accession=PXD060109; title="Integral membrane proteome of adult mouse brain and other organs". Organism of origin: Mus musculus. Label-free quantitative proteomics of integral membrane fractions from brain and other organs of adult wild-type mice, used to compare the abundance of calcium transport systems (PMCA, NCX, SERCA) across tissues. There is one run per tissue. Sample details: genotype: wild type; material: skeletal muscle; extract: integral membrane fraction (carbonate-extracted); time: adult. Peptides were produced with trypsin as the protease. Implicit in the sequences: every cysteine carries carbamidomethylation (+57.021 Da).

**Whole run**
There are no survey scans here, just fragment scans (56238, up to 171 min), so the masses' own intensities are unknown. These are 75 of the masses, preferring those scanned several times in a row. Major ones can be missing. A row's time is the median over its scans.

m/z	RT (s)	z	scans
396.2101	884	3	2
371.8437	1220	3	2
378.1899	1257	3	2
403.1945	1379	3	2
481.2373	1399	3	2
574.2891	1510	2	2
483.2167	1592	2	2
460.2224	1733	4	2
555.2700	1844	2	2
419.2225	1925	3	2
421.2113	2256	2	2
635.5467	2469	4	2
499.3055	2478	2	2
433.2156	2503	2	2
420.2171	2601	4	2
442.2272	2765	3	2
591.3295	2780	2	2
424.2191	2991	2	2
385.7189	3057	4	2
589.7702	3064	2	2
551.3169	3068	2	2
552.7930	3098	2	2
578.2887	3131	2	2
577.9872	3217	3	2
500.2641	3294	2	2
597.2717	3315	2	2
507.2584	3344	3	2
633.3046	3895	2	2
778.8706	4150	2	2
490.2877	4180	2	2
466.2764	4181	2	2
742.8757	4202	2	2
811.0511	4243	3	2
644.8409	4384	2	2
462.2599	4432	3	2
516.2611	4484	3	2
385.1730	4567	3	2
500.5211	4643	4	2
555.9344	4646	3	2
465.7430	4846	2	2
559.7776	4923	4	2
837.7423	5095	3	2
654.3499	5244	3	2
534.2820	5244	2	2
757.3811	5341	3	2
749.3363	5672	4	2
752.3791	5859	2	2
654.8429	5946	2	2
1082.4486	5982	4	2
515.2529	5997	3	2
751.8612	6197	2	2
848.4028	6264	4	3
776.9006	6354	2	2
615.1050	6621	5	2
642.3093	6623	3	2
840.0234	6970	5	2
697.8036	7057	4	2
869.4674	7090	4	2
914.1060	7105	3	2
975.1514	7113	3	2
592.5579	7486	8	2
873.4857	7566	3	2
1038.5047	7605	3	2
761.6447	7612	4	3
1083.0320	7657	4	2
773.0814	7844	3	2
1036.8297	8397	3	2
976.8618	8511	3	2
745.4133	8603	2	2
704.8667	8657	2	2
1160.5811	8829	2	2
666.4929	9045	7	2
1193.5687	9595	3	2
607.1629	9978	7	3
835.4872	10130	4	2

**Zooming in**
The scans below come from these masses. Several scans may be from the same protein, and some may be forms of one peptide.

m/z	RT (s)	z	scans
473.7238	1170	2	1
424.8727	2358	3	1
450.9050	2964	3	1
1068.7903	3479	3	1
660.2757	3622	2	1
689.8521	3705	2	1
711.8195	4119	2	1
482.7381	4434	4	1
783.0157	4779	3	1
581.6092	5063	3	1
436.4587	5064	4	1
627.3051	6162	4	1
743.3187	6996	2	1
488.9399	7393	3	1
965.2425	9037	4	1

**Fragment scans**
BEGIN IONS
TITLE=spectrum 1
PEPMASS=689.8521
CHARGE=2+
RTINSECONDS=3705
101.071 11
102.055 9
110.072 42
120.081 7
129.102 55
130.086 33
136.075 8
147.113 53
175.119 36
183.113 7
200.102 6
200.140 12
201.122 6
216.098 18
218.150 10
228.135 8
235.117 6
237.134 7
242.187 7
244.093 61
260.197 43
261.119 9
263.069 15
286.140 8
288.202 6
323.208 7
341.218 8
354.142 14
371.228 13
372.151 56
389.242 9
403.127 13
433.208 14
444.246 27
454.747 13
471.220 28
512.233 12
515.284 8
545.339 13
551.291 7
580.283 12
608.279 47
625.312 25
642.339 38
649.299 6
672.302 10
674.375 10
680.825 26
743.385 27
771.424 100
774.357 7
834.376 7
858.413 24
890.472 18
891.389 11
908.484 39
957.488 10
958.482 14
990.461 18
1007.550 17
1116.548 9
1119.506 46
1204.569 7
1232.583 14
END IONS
Assignment: [Formyl]-SGAQVHPEGVELK
Confidence: 70%
Lower-ranked matches: S[Formyl]GAQVHPEGVELK, 15%
Positional isomers that this scan does not fully resolve.
Protein: Guanine nucleotide-exchange factor SEC12 (Preb, Q9WUQ2), if the peptide is right
Ion assignments, assuming the first:
101.071: Imm-Q
102.055: Imm-E
110.072: Imm-H
129.102: y1-H2O
130.086: y1-NH3
147.113: y1
200.102: int AQ
200.140: int QV-CO
216.098: a3
228.135: int QV
235.117: int HP
237.134: int VH
242.187: y2-H2O
244.093: b3
260.197: y2
286.140: int EGV
354.142: b4-H2O
371.228: y3-H2O
372.151: b4
389.242: y3
454.747: y8++
471.220: b5
512.233: int PEGVE
580.283: a6
608.279: b6
674.375: y6
771.424: y7
834.376: b8
890.472: y8-H2O
891.389: b9
908.484: y8
990.461: b10
1007.550: y9
1119.506: b11
1232.583: b12

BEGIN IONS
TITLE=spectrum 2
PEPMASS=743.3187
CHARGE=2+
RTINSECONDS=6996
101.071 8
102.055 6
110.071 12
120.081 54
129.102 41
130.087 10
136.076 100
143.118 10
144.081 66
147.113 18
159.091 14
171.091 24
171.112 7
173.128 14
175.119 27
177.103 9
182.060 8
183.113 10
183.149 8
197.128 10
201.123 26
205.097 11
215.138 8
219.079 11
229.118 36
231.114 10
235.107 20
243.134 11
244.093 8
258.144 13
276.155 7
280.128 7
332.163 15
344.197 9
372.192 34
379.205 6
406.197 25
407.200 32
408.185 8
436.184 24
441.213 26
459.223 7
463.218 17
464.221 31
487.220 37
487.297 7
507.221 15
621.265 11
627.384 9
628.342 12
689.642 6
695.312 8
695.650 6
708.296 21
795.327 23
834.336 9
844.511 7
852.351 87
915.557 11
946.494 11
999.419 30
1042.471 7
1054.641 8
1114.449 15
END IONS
Assignment: [Gln->pyro-Glu]-QFLDFGSSNACEK
Confidence: 99%
Protein: [Pyruvate dehydrogenase (acetyl-transferring)] kinase isozyme 2, mitochondrial (Pdk2, Q9JK42)
Ion assignments:
101.071: Imm-Q
102.055: Imm-E
120.081: Imm-F
129.102: y1-H2O
130.087: y1-NH3
147.113: y1
231.114: a2
258.144: y2-H2O
276.155: y2
344.197: a3
372.192: b3
436.184: y3
459.223: a4
487.220: b4
507.221: y4
621.265: y5
708.296: y6
795.327: y7
834.336: y8-H2O
852.351: y8
999.419: y9
1114.449: y10

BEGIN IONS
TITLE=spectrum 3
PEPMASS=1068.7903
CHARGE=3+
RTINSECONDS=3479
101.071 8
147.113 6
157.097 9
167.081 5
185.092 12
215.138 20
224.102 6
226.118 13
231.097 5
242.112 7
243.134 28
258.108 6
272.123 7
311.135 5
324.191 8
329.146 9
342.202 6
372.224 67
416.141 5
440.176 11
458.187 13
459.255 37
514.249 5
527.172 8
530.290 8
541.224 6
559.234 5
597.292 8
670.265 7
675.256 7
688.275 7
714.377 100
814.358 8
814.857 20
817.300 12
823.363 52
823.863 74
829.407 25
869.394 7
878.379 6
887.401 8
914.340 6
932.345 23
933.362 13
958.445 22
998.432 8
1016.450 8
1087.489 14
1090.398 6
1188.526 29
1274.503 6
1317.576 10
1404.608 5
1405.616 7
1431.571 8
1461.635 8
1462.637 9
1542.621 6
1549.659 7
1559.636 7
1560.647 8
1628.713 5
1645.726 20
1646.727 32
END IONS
Assignment: ELVGDTGSQEGDNEQPSGSETEEDPSASPQK
Confidence: 99%
Protein: Small integral membrane protein 13 (Smim13, E9Q942)
Ion assignments:
101.071: Imm-Q
147.113: y1
157.097: int VG
167.081: int PS-H2O
185.092: int PS
215.138: a2
224.102: int PSG-H2O
226.118: int QP
231.097: int ET
242.112: int PSG
243.134: b2
258.108: int QE
272.123: int VGD
324.191: b3-H2O
329.146: int PSGS
342.202: b3
372.224: y3
416.141: int EGDN
458.187: int PSGSE
459.255: y4
514.249: b5
530.290: y5
559.234: int PSGSET
597.292: b6-H2O
714.377: y7
814.358: y16-H2O++
814.857: y16-NH3++
823.363: y16++
823.863: y16++ isotope
829.407: y8
869.394: b9-H2O
878.379: y17-H2O++
887.401: b9
958.445: y9
998.432: b10-H2O
1016.450: b10
1087.489: y10
1188.526: y11
1317.576: y12
1404.608: y13
1405.616: y13 isotope
1431.571: b14
1461.635: y14
1462.637: y14 isotope
1542.621: b15-NH3
1559.636: b15
1560.647: b15 isotope
1645.726: y16
1646.727: y16 isotope

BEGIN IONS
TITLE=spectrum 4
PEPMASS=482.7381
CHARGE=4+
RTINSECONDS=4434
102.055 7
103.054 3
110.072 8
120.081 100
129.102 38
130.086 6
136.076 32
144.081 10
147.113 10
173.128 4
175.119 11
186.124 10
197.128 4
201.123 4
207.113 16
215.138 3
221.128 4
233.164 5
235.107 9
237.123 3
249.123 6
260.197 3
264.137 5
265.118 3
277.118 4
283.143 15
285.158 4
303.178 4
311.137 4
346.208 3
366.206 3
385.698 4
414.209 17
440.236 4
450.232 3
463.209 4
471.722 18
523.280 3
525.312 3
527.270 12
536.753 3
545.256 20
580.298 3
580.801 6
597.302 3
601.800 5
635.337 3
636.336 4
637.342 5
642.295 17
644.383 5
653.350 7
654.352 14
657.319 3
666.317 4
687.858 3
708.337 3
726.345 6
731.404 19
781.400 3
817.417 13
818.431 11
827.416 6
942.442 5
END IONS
Assignment: GKYTFEIFDGKDSHQR
Confidence: 99%
Protein: Myomesin 2 (Myom2, Q14BI5)
Ion assignments:
102.055: Imm-E
110.072: Imm-H
120.081: Imm-F
136.076: Imm-Y
175.119: y1
186.124: b2
221.128: int TF-CO
237.123: int YT-CO
249.123: int TF
264.137: y4++
265.118: int YT
277.118: int FE
303.178: y2
385.698: y6++
414.209: y7++
440.236: y3
450.232: b4
463.209: y8-NH3++
471.722: y8++
527.270: y4
545.256: y9++
597.302: b5
601.800: y10++
642.295: y5
657.319: y11-H2O++
666.317: y11++
708.337: b6-H2O
726.345: b6
827.416: y7
942.442: y8

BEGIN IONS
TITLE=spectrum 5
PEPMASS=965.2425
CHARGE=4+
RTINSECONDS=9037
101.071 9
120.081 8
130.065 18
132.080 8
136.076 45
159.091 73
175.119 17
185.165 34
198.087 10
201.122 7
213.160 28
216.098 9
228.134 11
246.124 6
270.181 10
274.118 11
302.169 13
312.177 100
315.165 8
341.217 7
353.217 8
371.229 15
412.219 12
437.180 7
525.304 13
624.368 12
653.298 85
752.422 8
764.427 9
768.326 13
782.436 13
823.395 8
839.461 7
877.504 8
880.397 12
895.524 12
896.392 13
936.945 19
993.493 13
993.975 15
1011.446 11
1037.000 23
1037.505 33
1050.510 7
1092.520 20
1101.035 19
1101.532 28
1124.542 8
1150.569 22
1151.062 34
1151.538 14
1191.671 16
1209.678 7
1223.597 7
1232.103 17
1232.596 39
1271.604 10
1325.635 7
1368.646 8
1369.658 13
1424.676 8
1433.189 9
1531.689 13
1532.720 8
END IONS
Assignment: VLGTPSVQLVQSWYVQSLLDIMEFLDKDPEDHR
Confidence: 99%
Protein: [Pyruvate dehydrogenase (acetyl-transferring)] kinase isozyme 2, mitochondrial (Pdk2, Q9JK42)
Ion assignments:
101.071: Imm-Q
120.081: Imm-F
136.076: Imm-Y
159.091: Imm-W
175.119: y1
185.165: a2
198.087: int QS-H2O
201.122: int SL
213.160: b2
216.098: int QS
228.134: int VQ
246.124: int SW-CO
270.181: b3
274.118: int SW
312.177: y2
315.165: int SVQ
341.217: int VQL
353.217: b4-H2O
371.229: b4
412.219: int PSVQ
437.180: int SWY
525.304: int PSVQL
624.368: int PSVQLV
653.298: y5
764.427: b8-H2O
768.326: y6
782.436: b8
877.504: b9-H2O
880.397: y14++
895.524: b9
936.945: y15++
993.493: y16++
1011.446: y8
1037.000: y17++
1037.505: y17++ isotope
1092.520: y18-NH3++
1101.035: y18++
1101.532: y18++ isotope
1124.542: y9
1150.569: y19++
1151.062: y19++ isotope
1191.671: b12-H2O
1209.678: b12
1223.597: y20-NH3++
1232.103: y20++
1232.596: y20++ isotope
1271.604: y10
1368.646: y22++
1531.689: y12

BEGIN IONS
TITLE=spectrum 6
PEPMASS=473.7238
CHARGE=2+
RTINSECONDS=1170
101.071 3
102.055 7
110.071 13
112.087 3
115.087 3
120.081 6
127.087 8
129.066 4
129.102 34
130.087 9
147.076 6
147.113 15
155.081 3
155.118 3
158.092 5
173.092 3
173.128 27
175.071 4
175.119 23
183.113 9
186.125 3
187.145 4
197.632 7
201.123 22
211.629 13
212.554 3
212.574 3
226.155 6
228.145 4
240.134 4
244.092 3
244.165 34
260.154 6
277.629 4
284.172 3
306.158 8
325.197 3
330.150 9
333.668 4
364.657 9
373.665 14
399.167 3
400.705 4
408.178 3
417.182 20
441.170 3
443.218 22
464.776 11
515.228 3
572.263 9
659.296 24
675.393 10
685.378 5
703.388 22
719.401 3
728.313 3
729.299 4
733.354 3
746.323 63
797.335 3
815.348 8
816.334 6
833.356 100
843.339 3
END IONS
Assignment: ISSSEHMR
Confidence: 99%
Protein: Myomesin 2 (Myom2, Q14BI5)
Ion assignments:
102.055: Imm-E
110.071: Imm-H
112.087: Imm-R-NH3
147.076: int SS-CO
158.092: y1-NH3
173.128: a2
175.071: int SS
175.119: y1
183.113: b2-H2O
201.123: b2
277.629: y4-H2O++
306.158: y2
330.150: y5++
364.657: y6-H2O++
373.665: y6++
408.178: y7-H2O++
417.182: y7++
441.170: int SSEH
443.218: y3
572.263: y4
659.296: y5
728.313: y6-H2O
729.299: y6-NH3
746.323: y6
815.348: y7-H2O
816.334: y7-NH3
833.356: y7

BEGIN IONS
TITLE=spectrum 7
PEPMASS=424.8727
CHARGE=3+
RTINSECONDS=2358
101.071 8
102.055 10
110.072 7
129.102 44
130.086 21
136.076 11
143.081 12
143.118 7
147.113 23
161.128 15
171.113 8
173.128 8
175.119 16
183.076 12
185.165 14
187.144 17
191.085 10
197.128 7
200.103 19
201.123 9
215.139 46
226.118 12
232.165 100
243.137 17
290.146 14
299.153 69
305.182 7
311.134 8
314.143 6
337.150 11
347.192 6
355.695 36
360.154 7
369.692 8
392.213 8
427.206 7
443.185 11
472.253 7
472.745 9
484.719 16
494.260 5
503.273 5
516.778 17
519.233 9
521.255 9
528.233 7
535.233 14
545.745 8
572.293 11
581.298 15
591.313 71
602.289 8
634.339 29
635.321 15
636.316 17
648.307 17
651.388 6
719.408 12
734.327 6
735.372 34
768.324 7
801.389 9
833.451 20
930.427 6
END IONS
Assignment: [Formyl]-EVPAANSSPSSAK
Confidence: 25%
Lower-ranked matches: SLKDFYGEDAK, 15%; EVPAANS[Formyl]SPSSAK, 5%; EVPAANSS[Formyl]PSSAK, 5%
Protein: non-specific serine/threonine protein kinase (Mast4, A0A668KMA1), if the peptide is right
Ion assignments, assuming the first:
102.055: Imm-E
129.102: y1-H2O
130.086: y1-NH3
147.113: y1
201.123: y2-NH3
305.182: y3
392.213: y4

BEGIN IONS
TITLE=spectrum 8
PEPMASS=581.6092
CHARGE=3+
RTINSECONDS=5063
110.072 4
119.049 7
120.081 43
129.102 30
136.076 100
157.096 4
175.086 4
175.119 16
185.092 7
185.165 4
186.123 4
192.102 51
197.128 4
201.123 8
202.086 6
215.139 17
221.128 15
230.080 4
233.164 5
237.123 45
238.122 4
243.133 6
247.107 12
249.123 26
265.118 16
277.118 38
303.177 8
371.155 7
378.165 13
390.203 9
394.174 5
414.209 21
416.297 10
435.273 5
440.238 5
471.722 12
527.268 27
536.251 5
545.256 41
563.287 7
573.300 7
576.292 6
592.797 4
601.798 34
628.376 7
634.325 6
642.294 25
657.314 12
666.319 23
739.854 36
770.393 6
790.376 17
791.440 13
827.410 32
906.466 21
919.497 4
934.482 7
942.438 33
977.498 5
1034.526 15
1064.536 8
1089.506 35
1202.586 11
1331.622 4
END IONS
Compared with scan 4, this peptide measures about 185.12 Da lighter. The peaks in common include scan 4's y5, y7, y7++, y8, y8++, y9++, y10++ and y11++. Moved by the same mass: scan 4's b4 to 265.118 (b2 here).
Assignment: YTFEIFDGKDSHQR
Confidence: 99%
Protein: Myomesin 2 (Myom2, Q14BI5)
Ion assignments:
110.072: Imm-H
120.081: Imm-F
136.076: Imm-Y
175.119: y1
186.123: int GK
215.139: int EI-CO
221.128: int TF-CO
237.123: a2
243.133: int EI
247.107: b2-H2O
249.123: int TF
265.118: b2
277.118: int FE
303.177: y2
378.165: int TFE
390.203: int FEI
394.174: b3-H2O
414.209: y7++
440.238: y3
471.722: y8++
527.268: y4
536.251: y9-H2O++
545.256: y9++
592.797: y10-H2O++
601.798: y10++
642.294: y5
657.314: y11-H2O++
666.319: y11++
739.854: y12++
770.393: y6
790.376: y13++
827.410: y7
942.438: y8
1089.506: y9
1202.586: y10
1331.622: y11
Apparently also in the isolation window: KQDLQDLFR (2+, m/z 581.81): y3 435.273, y6 791.440, y7 906.466, y8 1034.526

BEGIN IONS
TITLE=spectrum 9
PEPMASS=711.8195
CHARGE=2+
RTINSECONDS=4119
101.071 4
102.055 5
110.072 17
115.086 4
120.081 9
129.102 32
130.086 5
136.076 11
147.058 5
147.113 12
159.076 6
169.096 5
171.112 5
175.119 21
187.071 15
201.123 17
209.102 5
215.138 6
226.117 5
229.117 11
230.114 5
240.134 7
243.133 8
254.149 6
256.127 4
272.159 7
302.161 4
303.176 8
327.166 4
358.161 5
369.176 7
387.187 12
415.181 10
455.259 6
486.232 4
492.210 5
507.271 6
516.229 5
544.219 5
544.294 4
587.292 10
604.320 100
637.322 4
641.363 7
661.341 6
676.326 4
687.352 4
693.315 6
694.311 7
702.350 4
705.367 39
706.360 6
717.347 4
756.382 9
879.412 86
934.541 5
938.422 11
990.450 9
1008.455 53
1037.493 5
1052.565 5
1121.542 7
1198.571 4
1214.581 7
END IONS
Assignment: not identified

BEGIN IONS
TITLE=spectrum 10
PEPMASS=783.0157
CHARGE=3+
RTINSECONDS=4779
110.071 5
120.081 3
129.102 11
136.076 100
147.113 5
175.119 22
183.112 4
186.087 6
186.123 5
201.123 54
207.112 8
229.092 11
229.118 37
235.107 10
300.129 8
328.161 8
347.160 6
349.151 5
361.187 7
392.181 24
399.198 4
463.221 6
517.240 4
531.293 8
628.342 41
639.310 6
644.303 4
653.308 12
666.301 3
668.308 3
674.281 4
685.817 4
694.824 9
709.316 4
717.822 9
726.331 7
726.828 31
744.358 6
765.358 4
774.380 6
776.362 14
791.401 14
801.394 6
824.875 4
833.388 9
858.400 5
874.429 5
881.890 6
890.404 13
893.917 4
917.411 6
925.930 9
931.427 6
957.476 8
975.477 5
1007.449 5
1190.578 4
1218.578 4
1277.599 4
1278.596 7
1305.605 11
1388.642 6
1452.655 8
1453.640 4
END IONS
Assignment: unassigned

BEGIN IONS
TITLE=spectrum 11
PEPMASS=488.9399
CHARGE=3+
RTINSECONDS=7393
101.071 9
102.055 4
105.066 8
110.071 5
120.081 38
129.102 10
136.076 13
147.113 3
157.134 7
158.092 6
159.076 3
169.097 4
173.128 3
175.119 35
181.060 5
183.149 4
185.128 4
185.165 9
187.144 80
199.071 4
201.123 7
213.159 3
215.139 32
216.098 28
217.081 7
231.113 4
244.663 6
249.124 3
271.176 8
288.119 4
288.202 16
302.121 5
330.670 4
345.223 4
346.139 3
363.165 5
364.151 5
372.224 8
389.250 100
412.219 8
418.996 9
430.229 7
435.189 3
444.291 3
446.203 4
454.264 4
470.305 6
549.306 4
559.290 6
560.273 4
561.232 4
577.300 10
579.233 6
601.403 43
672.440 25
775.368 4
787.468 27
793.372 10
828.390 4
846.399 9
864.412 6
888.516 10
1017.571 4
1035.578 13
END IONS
Assignment: TLSQFTDALVTIR
Confidence: 99%
Protein: [Pyruvate dehydrogenase (acetyl-transferring)] kinase isozyme 2, mitochondrial (Pdk2, Q9JK42)
Ion assignments:
101.071: Imm-Q
120.081: Imm-F
157.134: int AL-CO
158.092: y1-NH3
173.128: int LS-CO
175.119: y1
185.128: int AL
185.165: int LV-CO
187.144: a2
199.071: int TD-H2O
201.123: int LS
213.159: int LV
215.139: b2
216.098: int SQ
217.081: int TD
231.113: int FT-H2O
244.663: y4++
249.124: int FT
271.176: y2-NH3
288.119: int TDA
288.202: y2
346.139: int FTD-H2O
363.165: int SQF
364.151: int FTD
372.224: y3-NH3
389.250: y3
412.219: b4-H2O
430.229: b4
435.189: int FTDA
470.305: y4-H2O
549.306: a5
559.290: b5-H2O
560.273: b5-NH3
577.300: b5
601.403: y5
672.440: y6
775.368: b7-H2O
787.468: y7
793.372: b7
846.399: b8-H2O
864.412: b8
888.516: y8
1017.571: y9-H2O
1035.578: y9

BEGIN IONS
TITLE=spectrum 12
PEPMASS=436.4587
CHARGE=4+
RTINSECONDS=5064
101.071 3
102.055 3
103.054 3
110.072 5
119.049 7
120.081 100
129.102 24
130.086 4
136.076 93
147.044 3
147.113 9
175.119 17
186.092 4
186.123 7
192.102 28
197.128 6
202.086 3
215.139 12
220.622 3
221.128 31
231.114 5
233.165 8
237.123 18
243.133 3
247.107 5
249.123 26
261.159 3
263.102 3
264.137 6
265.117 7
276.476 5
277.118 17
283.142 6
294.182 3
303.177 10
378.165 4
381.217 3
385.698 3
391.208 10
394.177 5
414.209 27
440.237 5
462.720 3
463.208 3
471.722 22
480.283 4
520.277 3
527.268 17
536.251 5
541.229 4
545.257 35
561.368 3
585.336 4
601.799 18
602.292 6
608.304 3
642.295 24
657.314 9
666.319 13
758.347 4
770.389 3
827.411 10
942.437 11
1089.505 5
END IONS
Same neutral mass as scan 8, in a different charge state and at about the same time. Shared peaks include that scan's y7, y7++, y8, y8++, y9, y9++, y10++ and y11++.
Assignment: YTFEIFDGKDSHQR
Confidence: 99%
Protein: Myomesin 2 (Myom2, Q14BI5)
Ion assignments:
101.071: Imm-Q
102.055: Imm-E
110.072: Imm-H
120.081: Imm-F
136.076: Imm-Y
175.119: y1
186.123: int GK
215.139: int EI-CO
220.622: y3++
221.128: int TF-CO
231.114: int TF-H2O
233.165: int IF-CO
237.123: a2
243.133: int EI
247.107: b2-H2O
249.123: int TF
261.159: int IF
263.102: int FD
264.137: y4++
265.117: b2
276.476: y7+++
277.118: int FE
303.177: y2
378.165: int TFE
385.698: y6++
394.177: b3-H2O
414.209: y7++
440.237: y3
462.720: y8-H2O++
463.208: y8-NH3++
471.722: y8++
527.268: y4
536.251: y9-H2O++
541.229: b4
545.257: y9++
601.799: y10++
642.295: y5
657.314: y11-H2O++
666.319: y11++
770.389: y6
827.411: y7
942.437: y8
1089.505: y9

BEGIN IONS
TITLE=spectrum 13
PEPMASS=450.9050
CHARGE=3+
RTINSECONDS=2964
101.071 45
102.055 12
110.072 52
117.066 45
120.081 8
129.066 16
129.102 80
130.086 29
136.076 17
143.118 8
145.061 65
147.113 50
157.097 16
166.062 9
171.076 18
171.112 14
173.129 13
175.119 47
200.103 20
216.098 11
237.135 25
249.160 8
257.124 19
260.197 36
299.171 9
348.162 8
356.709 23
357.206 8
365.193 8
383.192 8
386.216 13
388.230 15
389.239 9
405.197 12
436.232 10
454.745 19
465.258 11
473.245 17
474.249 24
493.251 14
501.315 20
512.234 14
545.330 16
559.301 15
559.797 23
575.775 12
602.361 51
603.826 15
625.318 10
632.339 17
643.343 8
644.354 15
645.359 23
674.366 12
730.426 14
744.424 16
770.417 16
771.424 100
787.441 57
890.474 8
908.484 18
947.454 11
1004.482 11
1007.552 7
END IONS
Assignment: SGAQVHPEGVELK
Confidence: 99%
Protein: Guanine nucleotide-exchange factor SEC12 (Preb, Q9WUQ2)
Ion assignments:
101.071: Imm-Q
102.055: Imm-E
110.072: Imm-H
117.066: a2
129.066: int GA
129.102: y1-H2O
130.086: y1-NH3
145.061: b2
147.113: y1
157.097: int GV
200.103: int AQ
216.098: b3
237.135: int VH
257.124: int GAQ
260.197: y2
299.171: int AQV
365.193: int QVH
383.192: int PEGV
386.216: y7++
389.239: y3
436.232: int AQVH
454.745: y8++
512.234: int PEGVE
545.330: y5
559.301: y10-H2O++
559.797: y10-NH3++
603.826: y11++
625.318: int PEGVEL
632.339: y12++
674.366: y6
771.424: y7
890.474: y8-H2O
908.484: y8
1007.552: y9

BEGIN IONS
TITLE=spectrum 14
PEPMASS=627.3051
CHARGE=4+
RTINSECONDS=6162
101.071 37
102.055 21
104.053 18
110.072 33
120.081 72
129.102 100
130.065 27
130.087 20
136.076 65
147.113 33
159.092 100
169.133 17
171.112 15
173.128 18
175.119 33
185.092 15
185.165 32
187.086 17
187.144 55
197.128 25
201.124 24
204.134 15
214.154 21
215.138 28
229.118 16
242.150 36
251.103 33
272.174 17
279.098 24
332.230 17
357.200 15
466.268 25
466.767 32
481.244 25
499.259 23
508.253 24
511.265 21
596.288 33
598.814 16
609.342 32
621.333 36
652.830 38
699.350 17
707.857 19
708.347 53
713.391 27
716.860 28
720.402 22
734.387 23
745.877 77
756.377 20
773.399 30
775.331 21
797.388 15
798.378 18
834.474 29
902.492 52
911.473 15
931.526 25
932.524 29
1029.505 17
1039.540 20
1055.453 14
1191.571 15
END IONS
Assignment: IGGSEEMAWLQICEPTEKDKGK
Confidence: 99%
Protein: Myomesin 2 (Myom2, Q14BI5)
Ion assignments:
101.071: Imm-Q
102.055: Imm-E
104.053: Imm-M
129.102: y1-H2O
130.087: y1-NH3
147.113: y1
159.092: Imm-W
171.112: b2
204.134: y2
332.230: y3
596.288: y10++
652.830: y11++
707.857: y12-H2O++
708.347: y12-NH3++
716.860: y12++
773.399: y13++
775.331: b8
798.378: y21+++
902.492: y8
1191.571: y10

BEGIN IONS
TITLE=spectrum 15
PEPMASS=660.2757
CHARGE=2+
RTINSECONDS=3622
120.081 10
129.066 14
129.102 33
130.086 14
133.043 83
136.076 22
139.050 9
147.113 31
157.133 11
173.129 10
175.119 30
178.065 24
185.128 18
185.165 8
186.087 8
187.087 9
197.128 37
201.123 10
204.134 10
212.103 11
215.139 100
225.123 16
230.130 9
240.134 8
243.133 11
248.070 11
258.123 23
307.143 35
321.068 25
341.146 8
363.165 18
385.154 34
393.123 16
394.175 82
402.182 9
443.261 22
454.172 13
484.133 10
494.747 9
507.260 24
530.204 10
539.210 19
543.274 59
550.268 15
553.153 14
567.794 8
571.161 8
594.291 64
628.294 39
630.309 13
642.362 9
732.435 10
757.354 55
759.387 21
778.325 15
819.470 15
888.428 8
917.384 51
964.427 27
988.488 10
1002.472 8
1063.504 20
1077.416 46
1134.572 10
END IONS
Assignment: EICCYSISCK
Confidence: 99%
Protein: ADP-ribosylation factor-like protein 8B (Arl8b, Q9CQW2) (or a close relative)
Ion assignments:
129.102: y1-H2O
130.086: y1-NH3
133.043: Imm-C(cam)
136.076: Imm-Y
147.113: y1
173.129: int SI-CO
201.123: int SI
215.139: a2
225.123: b2-H2O
243.133: b2
248.070: int SC
307.143: y2
321.068: int CC
385.154: b3-H2O
394.175: y3
484.133: int CCY
507.260: y4
530.204: y8-H2O++
539.210: y8++
571.161: int CCYS
594.291: y5
757.354: y6
917.384: y7
1077.416: y8

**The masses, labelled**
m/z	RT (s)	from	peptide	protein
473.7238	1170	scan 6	ISSSEHMR	Myom2
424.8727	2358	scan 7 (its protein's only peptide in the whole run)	[Formyl]-EVPAANSSPSSAK (only a guess)	Mast4, if the peptide is right (rests on one peptide)
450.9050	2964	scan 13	SGAQVHPEGVELK	Preb
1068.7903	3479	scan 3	ELVGDTGSQEGDNEQPSGSETEEDPSASPQK	Smim13
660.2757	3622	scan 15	EICCYSISCK	Arl8b (or a close relative)
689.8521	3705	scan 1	[Formyl]-SGAQVHPEGVELK (uncertain)	Preb, if the peptide is right
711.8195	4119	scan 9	unlabelled	-
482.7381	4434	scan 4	GKYTFEIFDGKDSHQR	Myom2
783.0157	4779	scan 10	unlabelled	-
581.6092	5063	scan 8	YTFEIFDGKDSHQR	Myom2
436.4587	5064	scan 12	YTFEIFDGKDSHQR	Myom2
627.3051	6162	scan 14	IGGSEEMAWLQICEPTEKDKGK	Myom2
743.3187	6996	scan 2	[Gln->pyro-Glu]-QFLDFGSSNACEK	Pdk2
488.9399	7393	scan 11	TLSQFTDALVTIR	Pdk2
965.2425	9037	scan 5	VLGTPSVQLVQSWYVQSLLDIMEFLDKDPEDHR	Pdk2

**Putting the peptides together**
- Scans 2, 5 and 11: 3 peptides of [Pyruvate dehydrogenase (acetyl-transferring)] kinase isozyme 2, mitochondrial (Pdk2, Q9JK42). These scans cover residues 35-47 and 75-120 of its 407 residues.
- Scans 4, 6, 8, 12 and 14: 4 peptides of Myomesin 2 (Myom2, Q14BI5). These scans cover residues 1271-1314 of its 1463 residues.